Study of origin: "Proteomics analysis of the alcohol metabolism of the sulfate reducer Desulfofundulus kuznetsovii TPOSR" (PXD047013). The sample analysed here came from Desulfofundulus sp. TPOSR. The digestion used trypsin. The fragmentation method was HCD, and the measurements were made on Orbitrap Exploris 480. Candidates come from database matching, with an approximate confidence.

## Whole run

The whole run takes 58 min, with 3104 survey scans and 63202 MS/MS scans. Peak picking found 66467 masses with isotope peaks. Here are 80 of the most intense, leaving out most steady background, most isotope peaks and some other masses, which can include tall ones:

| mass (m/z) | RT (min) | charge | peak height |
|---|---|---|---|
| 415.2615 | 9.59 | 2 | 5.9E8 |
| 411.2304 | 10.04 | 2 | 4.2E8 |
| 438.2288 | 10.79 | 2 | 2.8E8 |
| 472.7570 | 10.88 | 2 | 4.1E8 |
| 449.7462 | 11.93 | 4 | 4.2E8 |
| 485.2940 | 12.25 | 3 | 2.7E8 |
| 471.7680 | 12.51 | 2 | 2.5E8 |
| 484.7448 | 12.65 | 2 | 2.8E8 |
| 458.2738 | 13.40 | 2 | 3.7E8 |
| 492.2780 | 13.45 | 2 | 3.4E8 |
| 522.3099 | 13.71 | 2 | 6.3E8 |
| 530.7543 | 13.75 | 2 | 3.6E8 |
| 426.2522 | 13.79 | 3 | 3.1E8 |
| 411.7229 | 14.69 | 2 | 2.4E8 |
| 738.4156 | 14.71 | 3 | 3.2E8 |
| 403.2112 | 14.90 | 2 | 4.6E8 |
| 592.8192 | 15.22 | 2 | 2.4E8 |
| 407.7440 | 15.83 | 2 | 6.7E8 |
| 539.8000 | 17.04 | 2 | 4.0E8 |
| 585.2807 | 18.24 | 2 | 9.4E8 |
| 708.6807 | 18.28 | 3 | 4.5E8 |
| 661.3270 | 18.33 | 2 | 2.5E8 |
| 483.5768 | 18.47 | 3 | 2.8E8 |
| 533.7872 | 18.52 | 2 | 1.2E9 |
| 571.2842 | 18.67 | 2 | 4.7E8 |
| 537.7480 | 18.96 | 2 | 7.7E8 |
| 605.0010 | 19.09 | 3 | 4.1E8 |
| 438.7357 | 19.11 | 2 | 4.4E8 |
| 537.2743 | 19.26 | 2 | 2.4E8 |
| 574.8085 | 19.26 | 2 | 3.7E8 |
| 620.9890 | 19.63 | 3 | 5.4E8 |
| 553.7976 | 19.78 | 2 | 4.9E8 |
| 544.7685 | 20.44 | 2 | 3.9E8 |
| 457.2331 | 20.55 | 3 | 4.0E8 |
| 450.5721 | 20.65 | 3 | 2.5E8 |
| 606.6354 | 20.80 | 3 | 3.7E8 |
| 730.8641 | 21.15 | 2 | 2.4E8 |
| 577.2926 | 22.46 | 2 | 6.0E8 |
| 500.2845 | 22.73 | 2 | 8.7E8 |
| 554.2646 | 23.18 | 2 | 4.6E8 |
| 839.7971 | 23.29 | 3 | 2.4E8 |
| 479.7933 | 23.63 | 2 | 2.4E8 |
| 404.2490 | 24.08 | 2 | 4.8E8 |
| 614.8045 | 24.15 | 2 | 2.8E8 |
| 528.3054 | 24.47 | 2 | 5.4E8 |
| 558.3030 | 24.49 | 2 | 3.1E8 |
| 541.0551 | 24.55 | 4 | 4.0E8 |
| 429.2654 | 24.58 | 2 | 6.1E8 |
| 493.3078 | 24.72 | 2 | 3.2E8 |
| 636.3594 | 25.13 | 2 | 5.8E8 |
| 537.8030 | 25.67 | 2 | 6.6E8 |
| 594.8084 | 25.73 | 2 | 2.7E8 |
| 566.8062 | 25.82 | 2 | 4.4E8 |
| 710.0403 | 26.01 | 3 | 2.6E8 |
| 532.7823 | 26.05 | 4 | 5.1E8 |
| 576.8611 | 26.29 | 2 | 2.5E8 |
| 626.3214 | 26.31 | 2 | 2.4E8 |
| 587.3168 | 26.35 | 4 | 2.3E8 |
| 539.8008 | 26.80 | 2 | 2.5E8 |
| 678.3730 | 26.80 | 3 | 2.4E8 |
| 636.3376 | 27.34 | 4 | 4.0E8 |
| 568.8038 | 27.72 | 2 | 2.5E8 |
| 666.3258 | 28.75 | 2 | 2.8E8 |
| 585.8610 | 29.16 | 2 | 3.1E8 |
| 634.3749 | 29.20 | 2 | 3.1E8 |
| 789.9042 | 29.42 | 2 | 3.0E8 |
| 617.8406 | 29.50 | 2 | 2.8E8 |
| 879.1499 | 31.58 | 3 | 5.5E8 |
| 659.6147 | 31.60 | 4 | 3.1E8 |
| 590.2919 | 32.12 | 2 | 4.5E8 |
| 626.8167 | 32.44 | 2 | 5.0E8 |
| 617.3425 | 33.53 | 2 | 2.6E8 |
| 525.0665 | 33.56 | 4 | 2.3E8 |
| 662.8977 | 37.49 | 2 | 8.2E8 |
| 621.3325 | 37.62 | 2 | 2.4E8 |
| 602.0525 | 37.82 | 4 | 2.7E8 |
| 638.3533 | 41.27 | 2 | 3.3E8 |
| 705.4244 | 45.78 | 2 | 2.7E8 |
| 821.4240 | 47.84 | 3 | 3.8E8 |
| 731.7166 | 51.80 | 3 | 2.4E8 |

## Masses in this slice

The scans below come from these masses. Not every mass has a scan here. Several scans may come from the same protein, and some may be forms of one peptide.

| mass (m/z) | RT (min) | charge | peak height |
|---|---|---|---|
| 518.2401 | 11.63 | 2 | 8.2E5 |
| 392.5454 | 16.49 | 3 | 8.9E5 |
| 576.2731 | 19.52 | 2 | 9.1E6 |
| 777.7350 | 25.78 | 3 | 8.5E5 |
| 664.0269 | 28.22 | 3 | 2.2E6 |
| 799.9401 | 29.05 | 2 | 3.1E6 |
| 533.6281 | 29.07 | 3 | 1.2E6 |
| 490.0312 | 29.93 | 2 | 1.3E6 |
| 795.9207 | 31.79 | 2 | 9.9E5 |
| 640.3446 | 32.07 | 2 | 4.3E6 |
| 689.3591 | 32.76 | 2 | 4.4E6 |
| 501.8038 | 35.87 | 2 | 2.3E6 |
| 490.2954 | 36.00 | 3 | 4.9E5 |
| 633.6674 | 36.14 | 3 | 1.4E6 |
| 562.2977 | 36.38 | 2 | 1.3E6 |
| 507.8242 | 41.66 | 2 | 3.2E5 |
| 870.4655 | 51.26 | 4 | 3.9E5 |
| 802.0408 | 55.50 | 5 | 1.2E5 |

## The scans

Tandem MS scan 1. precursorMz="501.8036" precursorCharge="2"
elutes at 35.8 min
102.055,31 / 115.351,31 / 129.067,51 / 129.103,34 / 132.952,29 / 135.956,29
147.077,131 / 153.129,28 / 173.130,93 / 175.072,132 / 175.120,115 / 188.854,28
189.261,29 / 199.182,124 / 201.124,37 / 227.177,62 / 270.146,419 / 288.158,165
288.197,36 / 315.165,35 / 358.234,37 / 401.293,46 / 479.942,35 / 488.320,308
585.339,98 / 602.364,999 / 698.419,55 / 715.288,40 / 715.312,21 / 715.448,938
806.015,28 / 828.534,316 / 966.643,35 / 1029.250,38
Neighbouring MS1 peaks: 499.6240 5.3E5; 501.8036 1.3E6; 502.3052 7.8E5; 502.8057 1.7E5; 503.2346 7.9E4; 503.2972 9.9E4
Plausible peptides:
1. SSLLNSLLR [99%]
Protein: tRNA modification GTPase MnmE (mnmE, A0A1M6D2D5, Desulfofundulus thermosubterraneus)
Fragment assignments:
a2	147.077
int. SL-CO	173.130
b2	175.072
y1	175.120
int. LL-CO	199.182
int. SL	201.124
int. LL	227.177
b3-H2O	270.146
b3	288.158
int. LNS	315.165
y6²⁺	358.234
y3	401.293
y4	488.320
y5-NH3	585.339
y5	602.364
y6-NH3	698.419
y6	715.448
y7	828.534

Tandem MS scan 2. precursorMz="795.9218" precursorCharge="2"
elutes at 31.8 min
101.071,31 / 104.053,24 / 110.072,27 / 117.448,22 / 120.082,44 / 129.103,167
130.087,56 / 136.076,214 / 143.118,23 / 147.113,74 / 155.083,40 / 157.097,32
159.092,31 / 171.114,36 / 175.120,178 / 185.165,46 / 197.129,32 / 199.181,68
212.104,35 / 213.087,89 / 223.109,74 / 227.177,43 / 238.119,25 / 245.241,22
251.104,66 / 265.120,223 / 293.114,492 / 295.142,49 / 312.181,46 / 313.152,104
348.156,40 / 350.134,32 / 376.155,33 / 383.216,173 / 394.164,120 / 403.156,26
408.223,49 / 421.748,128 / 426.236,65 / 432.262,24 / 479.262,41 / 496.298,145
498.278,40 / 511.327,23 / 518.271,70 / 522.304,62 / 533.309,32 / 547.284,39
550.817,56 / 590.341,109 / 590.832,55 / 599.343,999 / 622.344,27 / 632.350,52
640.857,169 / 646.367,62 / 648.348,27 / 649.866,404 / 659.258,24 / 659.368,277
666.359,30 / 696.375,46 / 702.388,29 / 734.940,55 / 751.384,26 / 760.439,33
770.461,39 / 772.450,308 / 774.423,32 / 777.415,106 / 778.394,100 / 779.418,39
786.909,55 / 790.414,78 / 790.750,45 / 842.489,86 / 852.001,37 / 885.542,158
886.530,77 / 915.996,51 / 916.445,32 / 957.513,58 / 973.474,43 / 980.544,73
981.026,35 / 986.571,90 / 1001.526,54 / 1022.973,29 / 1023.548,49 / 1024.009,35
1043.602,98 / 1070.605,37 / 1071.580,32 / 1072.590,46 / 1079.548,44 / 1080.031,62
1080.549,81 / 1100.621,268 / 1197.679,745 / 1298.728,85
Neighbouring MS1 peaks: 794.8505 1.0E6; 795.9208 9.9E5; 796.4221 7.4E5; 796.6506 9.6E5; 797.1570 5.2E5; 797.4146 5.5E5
Plausible peptides:
1. YETPGGTILYLAHR [99%]
Protein: Argininosuccinate synthase (argG, A0A1M6J1U4, Desulfofundulus thermosubterraneus)
Fragment assignments:
immonium H	110.072
immonium Y	136.076
int. PG	155.083
y1	175.120
int. IL-CO	199.181
int. PGG	212.104
int. IL	227.177
a2	265.120
b2	293.114
y2	312.181
int. TPGG	313.152
b3-H2O	376.155
y3	383.216
b3	394.164
int. PGGTI	426.236
y4	496.298
y9²⁺	522.304
y10²⁺	550.817
y11-H2O²⁺	590.341
y11-NH3²⁺	590.832
y11²⁺	599.343
y12-H2O²⁺	640.857
y12²⁺	649.866
y5	659.368
y6	772.450
precursor-H2O²⁺	786.909
y7	885.542
y8	986.571
y9	1043.602
y10	1100.621
y11	1197.679
y12	1298.728

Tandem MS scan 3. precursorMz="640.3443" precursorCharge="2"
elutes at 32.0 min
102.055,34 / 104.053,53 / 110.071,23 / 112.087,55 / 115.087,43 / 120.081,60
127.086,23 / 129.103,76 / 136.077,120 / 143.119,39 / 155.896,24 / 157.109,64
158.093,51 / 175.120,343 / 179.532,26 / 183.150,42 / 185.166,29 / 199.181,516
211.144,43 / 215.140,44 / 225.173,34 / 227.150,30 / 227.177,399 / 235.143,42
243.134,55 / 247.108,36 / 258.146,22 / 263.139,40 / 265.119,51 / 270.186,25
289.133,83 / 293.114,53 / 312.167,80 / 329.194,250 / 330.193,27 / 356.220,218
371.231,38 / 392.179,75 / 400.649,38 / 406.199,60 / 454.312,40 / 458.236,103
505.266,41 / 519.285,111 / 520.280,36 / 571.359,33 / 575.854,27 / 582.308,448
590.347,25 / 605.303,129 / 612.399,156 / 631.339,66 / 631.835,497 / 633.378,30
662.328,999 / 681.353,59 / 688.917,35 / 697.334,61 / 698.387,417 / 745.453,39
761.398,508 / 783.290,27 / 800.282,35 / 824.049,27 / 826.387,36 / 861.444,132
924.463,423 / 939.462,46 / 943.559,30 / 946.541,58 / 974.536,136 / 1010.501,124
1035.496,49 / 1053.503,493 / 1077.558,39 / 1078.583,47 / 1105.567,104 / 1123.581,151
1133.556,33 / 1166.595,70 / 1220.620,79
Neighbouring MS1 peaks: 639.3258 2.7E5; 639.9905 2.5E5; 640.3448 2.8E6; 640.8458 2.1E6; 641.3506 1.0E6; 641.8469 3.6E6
Plausible peptides:
1. RIALEDYLMR [90%]
Protein: Predicted ATPase of the ABC class (SAMN02745219_00454, A0A1M6BNC2, Desulfofundulus thermosubterraneus)
Fragment assignments:
immonium E	102.055
immonium M	104.053
immonium R-NH3	112.087
immonium Y	136.077
y1-H2O	157.109
y1-NH3	158.093
y1	175.120
y2-NH3	289.133
int. DYL	392.179
b4	454.312
y4	582.308
precursor-H2O²⁺	631.339
precursor-NH3²⁺	631.835
b6-NH3	681.353
y5	697.334
b6	698.387
y6	826.387
b7	861.444
y7	939.462
a8	946.541
b8	974.536
y8	1010.501
b9	1105.567
y9	1123.581

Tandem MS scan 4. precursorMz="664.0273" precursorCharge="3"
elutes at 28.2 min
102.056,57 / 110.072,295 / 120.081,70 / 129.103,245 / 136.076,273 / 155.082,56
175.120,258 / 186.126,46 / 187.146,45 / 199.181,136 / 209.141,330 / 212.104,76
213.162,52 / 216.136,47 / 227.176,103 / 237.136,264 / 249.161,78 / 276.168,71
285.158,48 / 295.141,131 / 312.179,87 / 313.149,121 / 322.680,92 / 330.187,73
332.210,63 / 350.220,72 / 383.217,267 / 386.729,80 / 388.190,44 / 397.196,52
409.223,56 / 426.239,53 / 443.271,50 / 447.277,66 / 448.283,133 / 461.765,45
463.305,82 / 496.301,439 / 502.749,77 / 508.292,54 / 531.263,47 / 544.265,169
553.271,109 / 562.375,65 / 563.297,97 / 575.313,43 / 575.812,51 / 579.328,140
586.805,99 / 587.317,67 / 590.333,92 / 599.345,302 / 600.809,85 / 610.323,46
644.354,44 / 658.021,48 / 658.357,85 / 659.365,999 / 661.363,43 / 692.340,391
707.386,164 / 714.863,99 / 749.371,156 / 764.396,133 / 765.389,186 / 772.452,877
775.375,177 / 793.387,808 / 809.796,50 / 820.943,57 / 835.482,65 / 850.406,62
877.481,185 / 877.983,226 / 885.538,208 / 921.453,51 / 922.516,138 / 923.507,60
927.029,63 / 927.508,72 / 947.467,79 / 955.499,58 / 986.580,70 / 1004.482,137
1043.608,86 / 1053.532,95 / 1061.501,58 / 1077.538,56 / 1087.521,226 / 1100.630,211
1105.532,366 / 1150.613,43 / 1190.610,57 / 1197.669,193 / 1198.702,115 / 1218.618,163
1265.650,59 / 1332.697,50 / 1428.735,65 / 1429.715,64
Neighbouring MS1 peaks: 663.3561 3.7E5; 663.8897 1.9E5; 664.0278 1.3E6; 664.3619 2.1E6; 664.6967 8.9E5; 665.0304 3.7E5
Compared with scan 2, this peptide measures about 399.23 Da heavier. The peaks in common include scan 2's y5, y6, y7, y8, y9, y10, y11 and y11²⁺. Moved by the same mass: scan 2's b2 to 692.340 (b6 here), b3 to 793.387 (b7 here).
Plausible peptides:
1. SRGVYETPGGTILYLAHR [99%]
Protein: Argininosuccinate synthase (argG, A0A1M6J1U4, Desulfofundulus thermosubterraneus)
Fragment assignments:
immonium E	102.056
immonium H	110.072
immonium Y	136.076
int. PG	155.082
y1	175.120
int. IL-CO	199.181
int. PGG	212.104
int. IL	227.176
y2	312.179
y5²⁺	330.187
y3	383.217
y6²⁺	386.729
b7-H2O²⁺	388.190
b7²⁺	397.196
int. PGGTI	426.239
y7²⁺	443.271
y4	496.301
b10²⁺	502.749
b11-H2O²⁺	544.265
b11²⁺	553.271
b5	563.297
y11-H2O²⁺	590.333
y11²⁺	599.345
b12-H2O²⁺	600.809
precursor-H2O³⁺	658.021
precursor-NH3³⁺	658.357
y5	659.365
b6	692.340
a7	765.389
y6	772.452
b7-H2O	775.375
b7	793.387
y7	885.538
b9	947.467
y8	986.580
b10	1004.482
y9	1043.608
a11	1077.538
b11-H2O	1087.521
y10	1100.630
b11	1105.532
y11	1197.669
b12	1218.618

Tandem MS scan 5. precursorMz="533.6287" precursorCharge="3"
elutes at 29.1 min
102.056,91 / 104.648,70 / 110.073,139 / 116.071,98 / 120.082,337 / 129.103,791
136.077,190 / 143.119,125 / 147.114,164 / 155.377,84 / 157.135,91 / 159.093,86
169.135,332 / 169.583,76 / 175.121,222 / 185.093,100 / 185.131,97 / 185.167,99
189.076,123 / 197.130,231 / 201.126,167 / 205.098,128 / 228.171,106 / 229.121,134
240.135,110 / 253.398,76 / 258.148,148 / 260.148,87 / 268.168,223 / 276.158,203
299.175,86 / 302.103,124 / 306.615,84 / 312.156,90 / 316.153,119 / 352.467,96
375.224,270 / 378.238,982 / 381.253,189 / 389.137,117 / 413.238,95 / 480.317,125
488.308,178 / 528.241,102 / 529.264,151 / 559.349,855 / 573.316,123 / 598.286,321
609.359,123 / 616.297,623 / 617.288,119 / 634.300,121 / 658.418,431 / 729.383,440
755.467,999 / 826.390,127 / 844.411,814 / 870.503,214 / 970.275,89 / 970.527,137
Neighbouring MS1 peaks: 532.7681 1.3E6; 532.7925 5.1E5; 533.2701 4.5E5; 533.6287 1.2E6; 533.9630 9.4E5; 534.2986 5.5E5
Plausible peptides:
1. KVN[Deamidated]GESLDPVALVEK [95%]
Protein: Argininosuccinate synthase (argG, A0A1M6J1U4, Desulfofundulus thermosubterraneus)
Fragment assignments:
immonium E	102.056
y1-H2O	129.103
y1	147.114
int. AL-CO	157.135
int. PV-CO	169.135
int. AL	185.131
int. PV	197.130
int. SL	201.126
b2	228.171
int. LD	229.121
y2-H2O	258.148
int. PVA	268.168
y2	276.158
int. N[Deamidated]GE	302.103
int. DPV	312.156
int. SLD	316.153
y3	375.224
y7²⁺	378.238
int. PVAL	381.253
int. PVALV	480.317
y4	488.308
b5	529.264
y5	559.349
b6-H2O	598.286
b6	616.297
y6	658.418
b7	729.383
y7	755.467
b8-H2O	826.390
b8	844.411
y8	870.503

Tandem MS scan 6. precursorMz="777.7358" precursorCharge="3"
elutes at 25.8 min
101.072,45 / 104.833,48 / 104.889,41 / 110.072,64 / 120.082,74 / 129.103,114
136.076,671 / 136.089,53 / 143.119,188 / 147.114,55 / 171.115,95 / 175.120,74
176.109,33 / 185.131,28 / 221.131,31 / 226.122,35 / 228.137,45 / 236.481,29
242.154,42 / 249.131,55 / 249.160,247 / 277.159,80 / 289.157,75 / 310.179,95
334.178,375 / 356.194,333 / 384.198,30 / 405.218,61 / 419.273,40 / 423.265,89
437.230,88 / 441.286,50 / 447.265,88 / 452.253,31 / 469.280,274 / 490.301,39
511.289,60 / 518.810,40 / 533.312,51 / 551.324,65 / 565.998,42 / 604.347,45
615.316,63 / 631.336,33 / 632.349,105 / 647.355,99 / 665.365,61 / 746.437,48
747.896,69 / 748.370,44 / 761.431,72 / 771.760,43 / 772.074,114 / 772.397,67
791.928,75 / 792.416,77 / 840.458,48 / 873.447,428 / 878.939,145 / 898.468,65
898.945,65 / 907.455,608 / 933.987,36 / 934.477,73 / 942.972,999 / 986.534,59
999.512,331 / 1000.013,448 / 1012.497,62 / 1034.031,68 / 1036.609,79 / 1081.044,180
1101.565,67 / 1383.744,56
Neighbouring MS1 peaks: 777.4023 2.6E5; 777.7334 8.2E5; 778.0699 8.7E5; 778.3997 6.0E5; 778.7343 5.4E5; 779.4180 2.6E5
Plausible peptides: none found

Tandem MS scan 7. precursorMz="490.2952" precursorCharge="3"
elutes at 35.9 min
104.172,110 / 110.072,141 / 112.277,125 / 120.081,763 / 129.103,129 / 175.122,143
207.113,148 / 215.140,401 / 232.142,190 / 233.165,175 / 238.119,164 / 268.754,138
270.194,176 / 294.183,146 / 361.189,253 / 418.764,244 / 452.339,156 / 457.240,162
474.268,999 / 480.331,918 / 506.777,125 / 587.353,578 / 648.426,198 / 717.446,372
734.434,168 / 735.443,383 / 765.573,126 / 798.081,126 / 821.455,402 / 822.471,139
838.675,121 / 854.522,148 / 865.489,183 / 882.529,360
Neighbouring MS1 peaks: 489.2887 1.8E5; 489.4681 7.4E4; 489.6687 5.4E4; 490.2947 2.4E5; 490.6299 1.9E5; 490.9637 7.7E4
Plausible peptides:
1. RIPLPASFILEGR [99%]
Protein: Predicted ATPase of the ABC class (SAMN02745219_00454, A0A1M6BNC2, Desulfofundulus thermosubterraneus)
Fragment assignments:
immonium F	120.081
y1	175.122
y2	232.142
b2	270.194
y5²⁺	294.183
y3	361.189
a4	452.339
y4-NH3	457.240
y4	474.268
b4	480.331
y5	587.353
b6	648.426
b7-H2O	717.446
y6	734.434
b7	735.443
y7	821.455
b8-NH3	865.489
b8	882.529

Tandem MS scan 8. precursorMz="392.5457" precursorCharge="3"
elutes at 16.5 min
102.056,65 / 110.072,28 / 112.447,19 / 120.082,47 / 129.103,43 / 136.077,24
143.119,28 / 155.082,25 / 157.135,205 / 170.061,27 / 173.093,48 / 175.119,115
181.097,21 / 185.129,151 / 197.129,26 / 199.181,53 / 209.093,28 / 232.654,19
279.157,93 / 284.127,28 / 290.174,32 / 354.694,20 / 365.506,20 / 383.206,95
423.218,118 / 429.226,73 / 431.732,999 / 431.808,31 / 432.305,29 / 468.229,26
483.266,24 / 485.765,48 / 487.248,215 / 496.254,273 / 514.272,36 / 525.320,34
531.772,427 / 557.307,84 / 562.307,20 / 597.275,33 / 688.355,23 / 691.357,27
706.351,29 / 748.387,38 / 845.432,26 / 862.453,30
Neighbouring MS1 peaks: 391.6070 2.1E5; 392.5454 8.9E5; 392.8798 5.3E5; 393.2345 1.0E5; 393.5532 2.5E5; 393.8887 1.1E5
Plausible peptides:
1. LAEPGEFTRR [99%]
Protein: tRNA modification GTPase MnmE (mnmE, A0A1M6D2D5, Desulfofundulus thermosubterraneus)
Fragment assignments:
immonium E	102.056
immonium F	120.082
int. PG	155.082
a2	157.135
y1	175.119
b2	185.129
int. EPG	284.127
y4²⁺	290.174
y5²⁺	354.694
y6²⁺	383.206
y7-NH3²⁺	423.218
y7²⁺	431.732
y8-H2O²⁺	487.248
y8²⁺	496.254
y9²⁺	531.772
y4-NH3	562.307
y5-NH3	691.357
y7-NH3	845.432
y7	862.453

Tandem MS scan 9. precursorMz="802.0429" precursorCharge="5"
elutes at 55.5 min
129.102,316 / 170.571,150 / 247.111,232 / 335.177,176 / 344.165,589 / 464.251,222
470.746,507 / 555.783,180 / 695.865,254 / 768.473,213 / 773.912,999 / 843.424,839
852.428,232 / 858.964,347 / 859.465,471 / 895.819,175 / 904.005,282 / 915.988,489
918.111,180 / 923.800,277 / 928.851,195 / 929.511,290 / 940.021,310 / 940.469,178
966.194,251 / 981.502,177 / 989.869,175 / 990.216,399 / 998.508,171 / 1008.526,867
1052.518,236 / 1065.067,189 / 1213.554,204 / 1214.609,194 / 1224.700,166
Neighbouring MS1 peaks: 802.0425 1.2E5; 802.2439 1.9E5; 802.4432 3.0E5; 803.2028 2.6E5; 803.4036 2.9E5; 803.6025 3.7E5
Plausible peptides:
1. KVNGESLDPVALVEKLNALGGANGIGVVDMVENRLVGMK [90%]
Protein: Argininosuccinate synthase (argG, A0A1M6J1U4, Desulfofundulus thermosubterraneus)
Fragment assignments:
y1-H2O	129.102
y3	335.177
y12³⁺	464.251
b9²⁺	470.746
y12²⁺	695.865
y14²⁺	773.912
b8	843.424
y16²⁺	858.964
y16²⁺+i	859.465
b17²⁺	904.005
y17²⁺	915.988
b9	940.469
y28³⁺	966.194
y29³⁺	989.869
y20²⁺	1008.526
y21²⁺	1065.067

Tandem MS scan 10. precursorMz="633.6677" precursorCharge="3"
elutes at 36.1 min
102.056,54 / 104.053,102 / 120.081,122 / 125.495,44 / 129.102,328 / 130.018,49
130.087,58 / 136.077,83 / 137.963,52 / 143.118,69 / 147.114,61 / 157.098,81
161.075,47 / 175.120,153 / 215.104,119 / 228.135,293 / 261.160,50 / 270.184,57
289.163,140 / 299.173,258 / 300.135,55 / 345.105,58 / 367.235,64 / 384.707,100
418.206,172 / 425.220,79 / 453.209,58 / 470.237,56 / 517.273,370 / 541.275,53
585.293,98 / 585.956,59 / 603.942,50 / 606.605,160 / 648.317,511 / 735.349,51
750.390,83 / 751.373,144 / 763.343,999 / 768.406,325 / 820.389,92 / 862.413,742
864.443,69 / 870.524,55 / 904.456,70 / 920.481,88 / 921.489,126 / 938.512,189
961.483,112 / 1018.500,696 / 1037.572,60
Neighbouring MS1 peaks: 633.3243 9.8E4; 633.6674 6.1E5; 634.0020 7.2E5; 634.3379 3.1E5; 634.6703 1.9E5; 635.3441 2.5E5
Plausible peptides:
1. LNALGGANGIGVVDMVENR [99%]
Protein: Argininosuccinate synthase (argG, A0A1M6J1U4, Desulfofundulus thermosubterraneus)
Fragment assignments:
immonium E	102.056
immonium M	104.053
int. GV-CO	129.102
int. GV	157.098
y1	175.120
int. VD	215.104
b2	228.135
int. IGV	270.184
y2	289.163
b3	299.173
y3	418.206
y4	517.273
y5	648.317
b9-H2O	750.390
b9-NH3	751.373
y6	763.343
b9	768.406
y7	862.413
b11-NH3	921.489
b11	938.512
y8	961.483
y9	1018.500
b12	1037.572

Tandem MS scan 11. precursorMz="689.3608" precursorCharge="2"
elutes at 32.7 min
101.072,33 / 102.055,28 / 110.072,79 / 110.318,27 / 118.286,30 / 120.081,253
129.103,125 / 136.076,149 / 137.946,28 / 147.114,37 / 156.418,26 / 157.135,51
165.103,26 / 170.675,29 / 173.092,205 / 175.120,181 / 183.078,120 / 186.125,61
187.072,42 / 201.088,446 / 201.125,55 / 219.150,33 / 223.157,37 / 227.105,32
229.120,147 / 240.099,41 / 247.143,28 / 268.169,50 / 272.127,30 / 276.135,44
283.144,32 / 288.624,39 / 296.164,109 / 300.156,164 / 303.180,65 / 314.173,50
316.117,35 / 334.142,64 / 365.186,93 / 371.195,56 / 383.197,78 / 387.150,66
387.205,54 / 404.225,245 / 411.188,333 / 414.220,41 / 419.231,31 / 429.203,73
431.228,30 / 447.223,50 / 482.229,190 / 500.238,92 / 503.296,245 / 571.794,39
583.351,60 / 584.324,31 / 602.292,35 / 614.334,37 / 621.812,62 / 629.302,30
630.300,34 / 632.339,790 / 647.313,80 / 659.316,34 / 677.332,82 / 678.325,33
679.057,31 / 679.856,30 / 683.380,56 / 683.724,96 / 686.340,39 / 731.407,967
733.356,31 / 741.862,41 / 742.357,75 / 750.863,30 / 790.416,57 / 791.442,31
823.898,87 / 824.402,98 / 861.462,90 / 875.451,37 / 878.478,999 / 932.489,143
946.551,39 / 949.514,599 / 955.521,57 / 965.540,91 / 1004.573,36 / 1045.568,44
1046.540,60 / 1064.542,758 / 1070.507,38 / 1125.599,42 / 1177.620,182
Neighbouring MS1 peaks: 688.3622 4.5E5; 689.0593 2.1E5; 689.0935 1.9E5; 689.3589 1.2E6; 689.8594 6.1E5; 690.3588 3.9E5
Plausible peptides:
1. EALDAFVEVTQR [99%]
Protein: Argininosuccinate synthase (argG, A0A1M6J1U4, Desulfofundulus thermosubterraneus)
Fragment assignments:
immonium Q	101.072
a1	102.055
immonium F	120.081
a2	173.092
y1	175.120
b2-H2O	183.078
int. DA	187.072
b2	201.088
int. VT	201.125
int. FV-CO	219.150
int. LD	229.120
int. FV	247.143
b3-H2O	296.164
int. ALD	300.156
y2	303.180
b3	314.173
int. DAF	334.142
int. ALDA	371.195
y3	404.225
b4-H2O	411.188
b4	429.203
y7-NH3²⁺	431.228
int. LDAF	447.223
b5-H2O	482.229
b5	500.238
y4	503.296
y5-H2O	614.334
b6-H2O	629.302
y5	632.339
b6	647.313
y6	731.407
y7	878.478
y8-NH3	932.489
y8	949.514
y9-H2O	1046.540
y9	1064.542
y10	1177.620

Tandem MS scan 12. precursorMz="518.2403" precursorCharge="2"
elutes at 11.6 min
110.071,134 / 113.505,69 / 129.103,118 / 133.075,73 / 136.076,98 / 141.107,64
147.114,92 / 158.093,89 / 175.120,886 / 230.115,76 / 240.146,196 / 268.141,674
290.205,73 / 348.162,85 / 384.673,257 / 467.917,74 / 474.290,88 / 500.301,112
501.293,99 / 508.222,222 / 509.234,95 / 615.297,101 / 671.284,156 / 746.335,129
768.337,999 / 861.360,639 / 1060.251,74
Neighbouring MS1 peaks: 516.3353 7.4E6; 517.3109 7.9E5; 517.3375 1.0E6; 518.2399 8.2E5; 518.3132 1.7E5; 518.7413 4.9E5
Plausible peptides:
1. [Glu->pyro-Glu]-ERPYSMDR [70%]
Protein: Argininosuccinate synthase (argG, A0A1M6J1U4, Desulfofundulus thermosubterraneus), if the peptide is right
Fragment assignments:
immonium Y	136.076
y1-NH3	158.093
y1	175.120
a2	240.146
b2	268.141
y6²⁺	384.673
y4	508.222
precursor-H2O²⁺	509.234
b5	615.297
y5	671.284
b6	746.335
y6	768.337
b7	861.360

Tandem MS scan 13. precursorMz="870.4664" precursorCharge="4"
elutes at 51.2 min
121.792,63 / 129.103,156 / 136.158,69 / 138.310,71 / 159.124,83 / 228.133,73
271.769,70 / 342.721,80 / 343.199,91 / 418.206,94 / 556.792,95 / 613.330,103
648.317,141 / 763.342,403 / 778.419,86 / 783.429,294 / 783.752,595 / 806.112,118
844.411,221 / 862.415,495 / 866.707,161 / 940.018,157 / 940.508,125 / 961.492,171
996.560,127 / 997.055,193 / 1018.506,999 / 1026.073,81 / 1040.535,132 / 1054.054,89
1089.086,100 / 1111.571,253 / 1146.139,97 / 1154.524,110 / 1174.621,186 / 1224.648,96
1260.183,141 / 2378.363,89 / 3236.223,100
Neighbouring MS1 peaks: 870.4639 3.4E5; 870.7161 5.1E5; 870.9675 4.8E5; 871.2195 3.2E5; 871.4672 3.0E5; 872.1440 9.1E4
Compared with scan 10, this peptide measures about 1579.86 Da heavier. Shared peaks include that scan's y3, y5, y6, y7, y8 and y9.
Plausible peptides:
1. KVN[Deamidated]GESLDPVALVEKLNALGGANGIGVVDMVENR [85%]
Protein: Argininosuccinate synthase (argG, A0A1M6J1U4, Desulfofundulus thermosubterraneus)
Fragment assignments:
int. LN	228.133
b3	343.199
y3	418.206
y5	648.317
y6	763.342
b24³⁺	783.429
b8	844.411
y7	862.415
b18²⁺	940.018
y8	961.492
b19²⁺	996.560
b19²⁺+i	997.055
y9	1018.506
b10	1040.535
b11	1111.571
b24²⁺	1174.621
b12	1224.648

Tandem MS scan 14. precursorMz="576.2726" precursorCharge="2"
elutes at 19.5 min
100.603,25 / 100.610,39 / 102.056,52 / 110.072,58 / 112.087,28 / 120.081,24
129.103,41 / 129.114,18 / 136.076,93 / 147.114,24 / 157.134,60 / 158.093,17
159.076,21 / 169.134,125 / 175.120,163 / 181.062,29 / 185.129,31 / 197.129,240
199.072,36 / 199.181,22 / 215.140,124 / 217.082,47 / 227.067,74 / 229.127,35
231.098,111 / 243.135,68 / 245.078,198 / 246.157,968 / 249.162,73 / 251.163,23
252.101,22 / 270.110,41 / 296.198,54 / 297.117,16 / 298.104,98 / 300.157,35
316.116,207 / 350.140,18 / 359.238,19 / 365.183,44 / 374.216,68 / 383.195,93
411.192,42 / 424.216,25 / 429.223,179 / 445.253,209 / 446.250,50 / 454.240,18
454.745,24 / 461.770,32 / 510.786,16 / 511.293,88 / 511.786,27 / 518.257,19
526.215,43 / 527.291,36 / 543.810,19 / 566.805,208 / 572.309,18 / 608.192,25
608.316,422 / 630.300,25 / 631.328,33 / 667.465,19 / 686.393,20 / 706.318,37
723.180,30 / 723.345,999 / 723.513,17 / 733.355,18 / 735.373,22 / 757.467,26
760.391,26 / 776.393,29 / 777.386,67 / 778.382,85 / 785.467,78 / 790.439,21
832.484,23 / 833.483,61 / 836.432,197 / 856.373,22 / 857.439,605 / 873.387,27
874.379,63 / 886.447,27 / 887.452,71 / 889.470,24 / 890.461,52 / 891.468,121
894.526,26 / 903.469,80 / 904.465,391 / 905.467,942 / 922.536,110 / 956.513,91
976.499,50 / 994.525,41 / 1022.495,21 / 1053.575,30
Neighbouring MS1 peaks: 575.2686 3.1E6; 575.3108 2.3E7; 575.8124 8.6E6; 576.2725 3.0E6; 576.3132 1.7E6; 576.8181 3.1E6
Plausible peptides:
1. EDAIDYAQAR [99%]
Protein: Argininosuccinate synthase (argG, A0A1M6J1U4, Desulfofundulus thermosubterraneus)
Fragment assignments:
a1	102.056
immonium R-NH3	112.087
immonium R	129.114
immonium Y	136.076
int. AI-CO	157.134
y1-NH3	158.093
y1	175.120
int. AI	185.129
a2	217.082
b2-H2O	227.067
y2-NH3	229.127
b2	245.078
y2	246.157
b3-H2O	298.104
int. DAI	300.157
b3	316.116
y3	374.216
b4-H2O	411.192
y4	445.253
y8²⁺	454.240
b5-H2O	526.215
y5	608.316
y6-NH3	706.318
y6	723.345
y7	836.432
y9	1022.495

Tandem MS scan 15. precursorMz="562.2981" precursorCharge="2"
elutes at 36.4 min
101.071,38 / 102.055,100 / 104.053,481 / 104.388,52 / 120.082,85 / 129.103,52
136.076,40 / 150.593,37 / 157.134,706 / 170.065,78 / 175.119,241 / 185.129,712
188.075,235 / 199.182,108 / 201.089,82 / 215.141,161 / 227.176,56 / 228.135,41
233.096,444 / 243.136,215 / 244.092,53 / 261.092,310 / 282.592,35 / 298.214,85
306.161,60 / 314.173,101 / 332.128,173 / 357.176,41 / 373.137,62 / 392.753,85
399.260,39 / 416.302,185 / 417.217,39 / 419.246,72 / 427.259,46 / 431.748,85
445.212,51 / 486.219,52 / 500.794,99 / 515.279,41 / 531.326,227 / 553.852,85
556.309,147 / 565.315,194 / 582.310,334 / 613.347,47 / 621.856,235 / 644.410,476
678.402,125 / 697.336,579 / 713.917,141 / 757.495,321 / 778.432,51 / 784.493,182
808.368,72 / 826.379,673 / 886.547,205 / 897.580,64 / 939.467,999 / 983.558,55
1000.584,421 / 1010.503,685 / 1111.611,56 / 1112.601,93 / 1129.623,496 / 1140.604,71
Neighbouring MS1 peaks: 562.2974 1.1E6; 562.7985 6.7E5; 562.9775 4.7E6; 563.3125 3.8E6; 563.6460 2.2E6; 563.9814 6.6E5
Relative to scan 3, this peptide measures about 156.09 Da lighter. Recurring here: scan 3's y1, y4, y5, y6, y7 and y8. Shifted by that mass: scan 3's b4 to 298.214 (b3 here).
Plausible peptides:
1. IALEDYLMR [99%]
Protein: Predicted ATPase of the ABC class (SAMN02745219_00454, A0A1M6BNC2, Desulfofundulus thermosubterraneus)
Fragment assignments:
immonium E	102.055
immonium M	104.053
immonium Y	136.076
a2	157.134
y1	175.119
b2	185.129
int. LE-CO	215.141
int. LE	243.136
b3	298.214
y2	306.161
int. ALE	314.173
a4	399.260
y3	419.246
b4	427.259
y4	582.310
y5	697.336
y6-H2O	808.368
y6	826.379
y7	939.467
y8	1010.503

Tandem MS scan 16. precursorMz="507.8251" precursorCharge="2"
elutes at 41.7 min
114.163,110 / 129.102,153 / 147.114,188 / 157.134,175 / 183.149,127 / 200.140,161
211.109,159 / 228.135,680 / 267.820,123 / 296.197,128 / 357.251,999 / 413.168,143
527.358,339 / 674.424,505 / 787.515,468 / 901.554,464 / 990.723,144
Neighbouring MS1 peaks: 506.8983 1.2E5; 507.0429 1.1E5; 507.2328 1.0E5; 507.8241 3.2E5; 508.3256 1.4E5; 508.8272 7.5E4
Plausible peptides:
1. INLFGLPLK [99%]
Protein: Argininosuccinate synthase (argG, A0A1M6J1U4, Desulfofundulus thermosubterraneus)
Fragment assignments:
y1-H2O	129.102
y1	147.114
a2	200.140
b2-NH3	211.109
b2	228.135
y3	357.251
y5	527.358
y6	674.424
y7	787.515
y8	901.554

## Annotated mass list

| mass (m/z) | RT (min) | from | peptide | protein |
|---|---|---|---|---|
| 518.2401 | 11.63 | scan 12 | [Glu->pyro-Glu]-ERPYSMDR (uncertain) | argG, if the peptide is right |
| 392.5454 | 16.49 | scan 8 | LAEPGEFTRR | mnmE |
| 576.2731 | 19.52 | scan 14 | EDAIDYAQAR | argG |
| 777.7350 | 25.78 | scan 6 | not assigned | - |
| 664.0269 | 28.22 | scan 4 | SRGVYETPGGTILYLAHR | argG |
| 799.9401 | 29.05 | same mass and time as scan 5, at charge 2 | KVN[Deamidated]GESLDPVALVEK | argG |
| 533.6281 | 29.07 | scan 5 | KVN[Deamidated]GESLDPVALVEK | argG |
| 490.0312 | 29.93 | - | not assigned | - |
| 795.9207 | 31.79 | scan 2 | YETPGGTILYLAHR | argG |
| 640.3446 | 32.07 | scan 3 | RIALEDYLMR | Predicted ATPase of the ABC class (A0A1M6BNC2) |
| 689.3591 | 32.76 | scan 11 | EALDAFVEVTQR | argG |
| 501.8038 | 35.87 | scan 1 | SSLLNSLLR | mnmE |
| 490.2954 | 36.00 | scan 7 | RIPLPASFILEGR | Predicted ATPase of the ABC class (A0A1M6BNC2) |
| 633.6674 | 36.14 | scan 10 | LNALGGANGIGVVDMVENR | argG |
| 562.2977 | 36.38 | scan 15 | IALEDYLMR | Predicted ATPase of the ABC class (A0A1M6BNC2) |
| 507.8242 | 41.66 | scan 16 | INLFGLPLK | argG |
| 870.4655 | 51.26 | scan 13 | KVN[Deamidated]GESLDPVALVEKLNALGGANGIGVVDMVENR | argG |
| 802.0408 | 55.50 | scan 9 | KVNGESLDPVALVEKLNALGGANGIGVVDMVENRLVGMK | argG |

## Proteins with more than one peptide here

- Scans 1 and 8: 2 peptides of tRNA modification GTPase MnmE (mnmE, A0A1M6D2D5, Desulfofundulus thermosubterraneus). These scans cover residues 111-120 and 236-244 of its 461 residues.
- Scans 2, 4, 5, 9, 10, 11, 13, 14 and 16: 9 peptides of Argininosuccinate synthase (argG, A0A1M6J1U4, Desulfofundulus thermosubterraneus). These scans cover residues 152-161, 228-284, 321-332 and 381-389 of its 403 residues. Scan 12 may belong here too.
- Scans 3, 7 and 15: 3 peptides of Predicted ATPase of the ABC class (SAMN02745219_00454, A0A1M6BNC2, Desulfofundulus thermosubterraneus). These scans cover residues 74-83 and 453-465 of its 572 residues.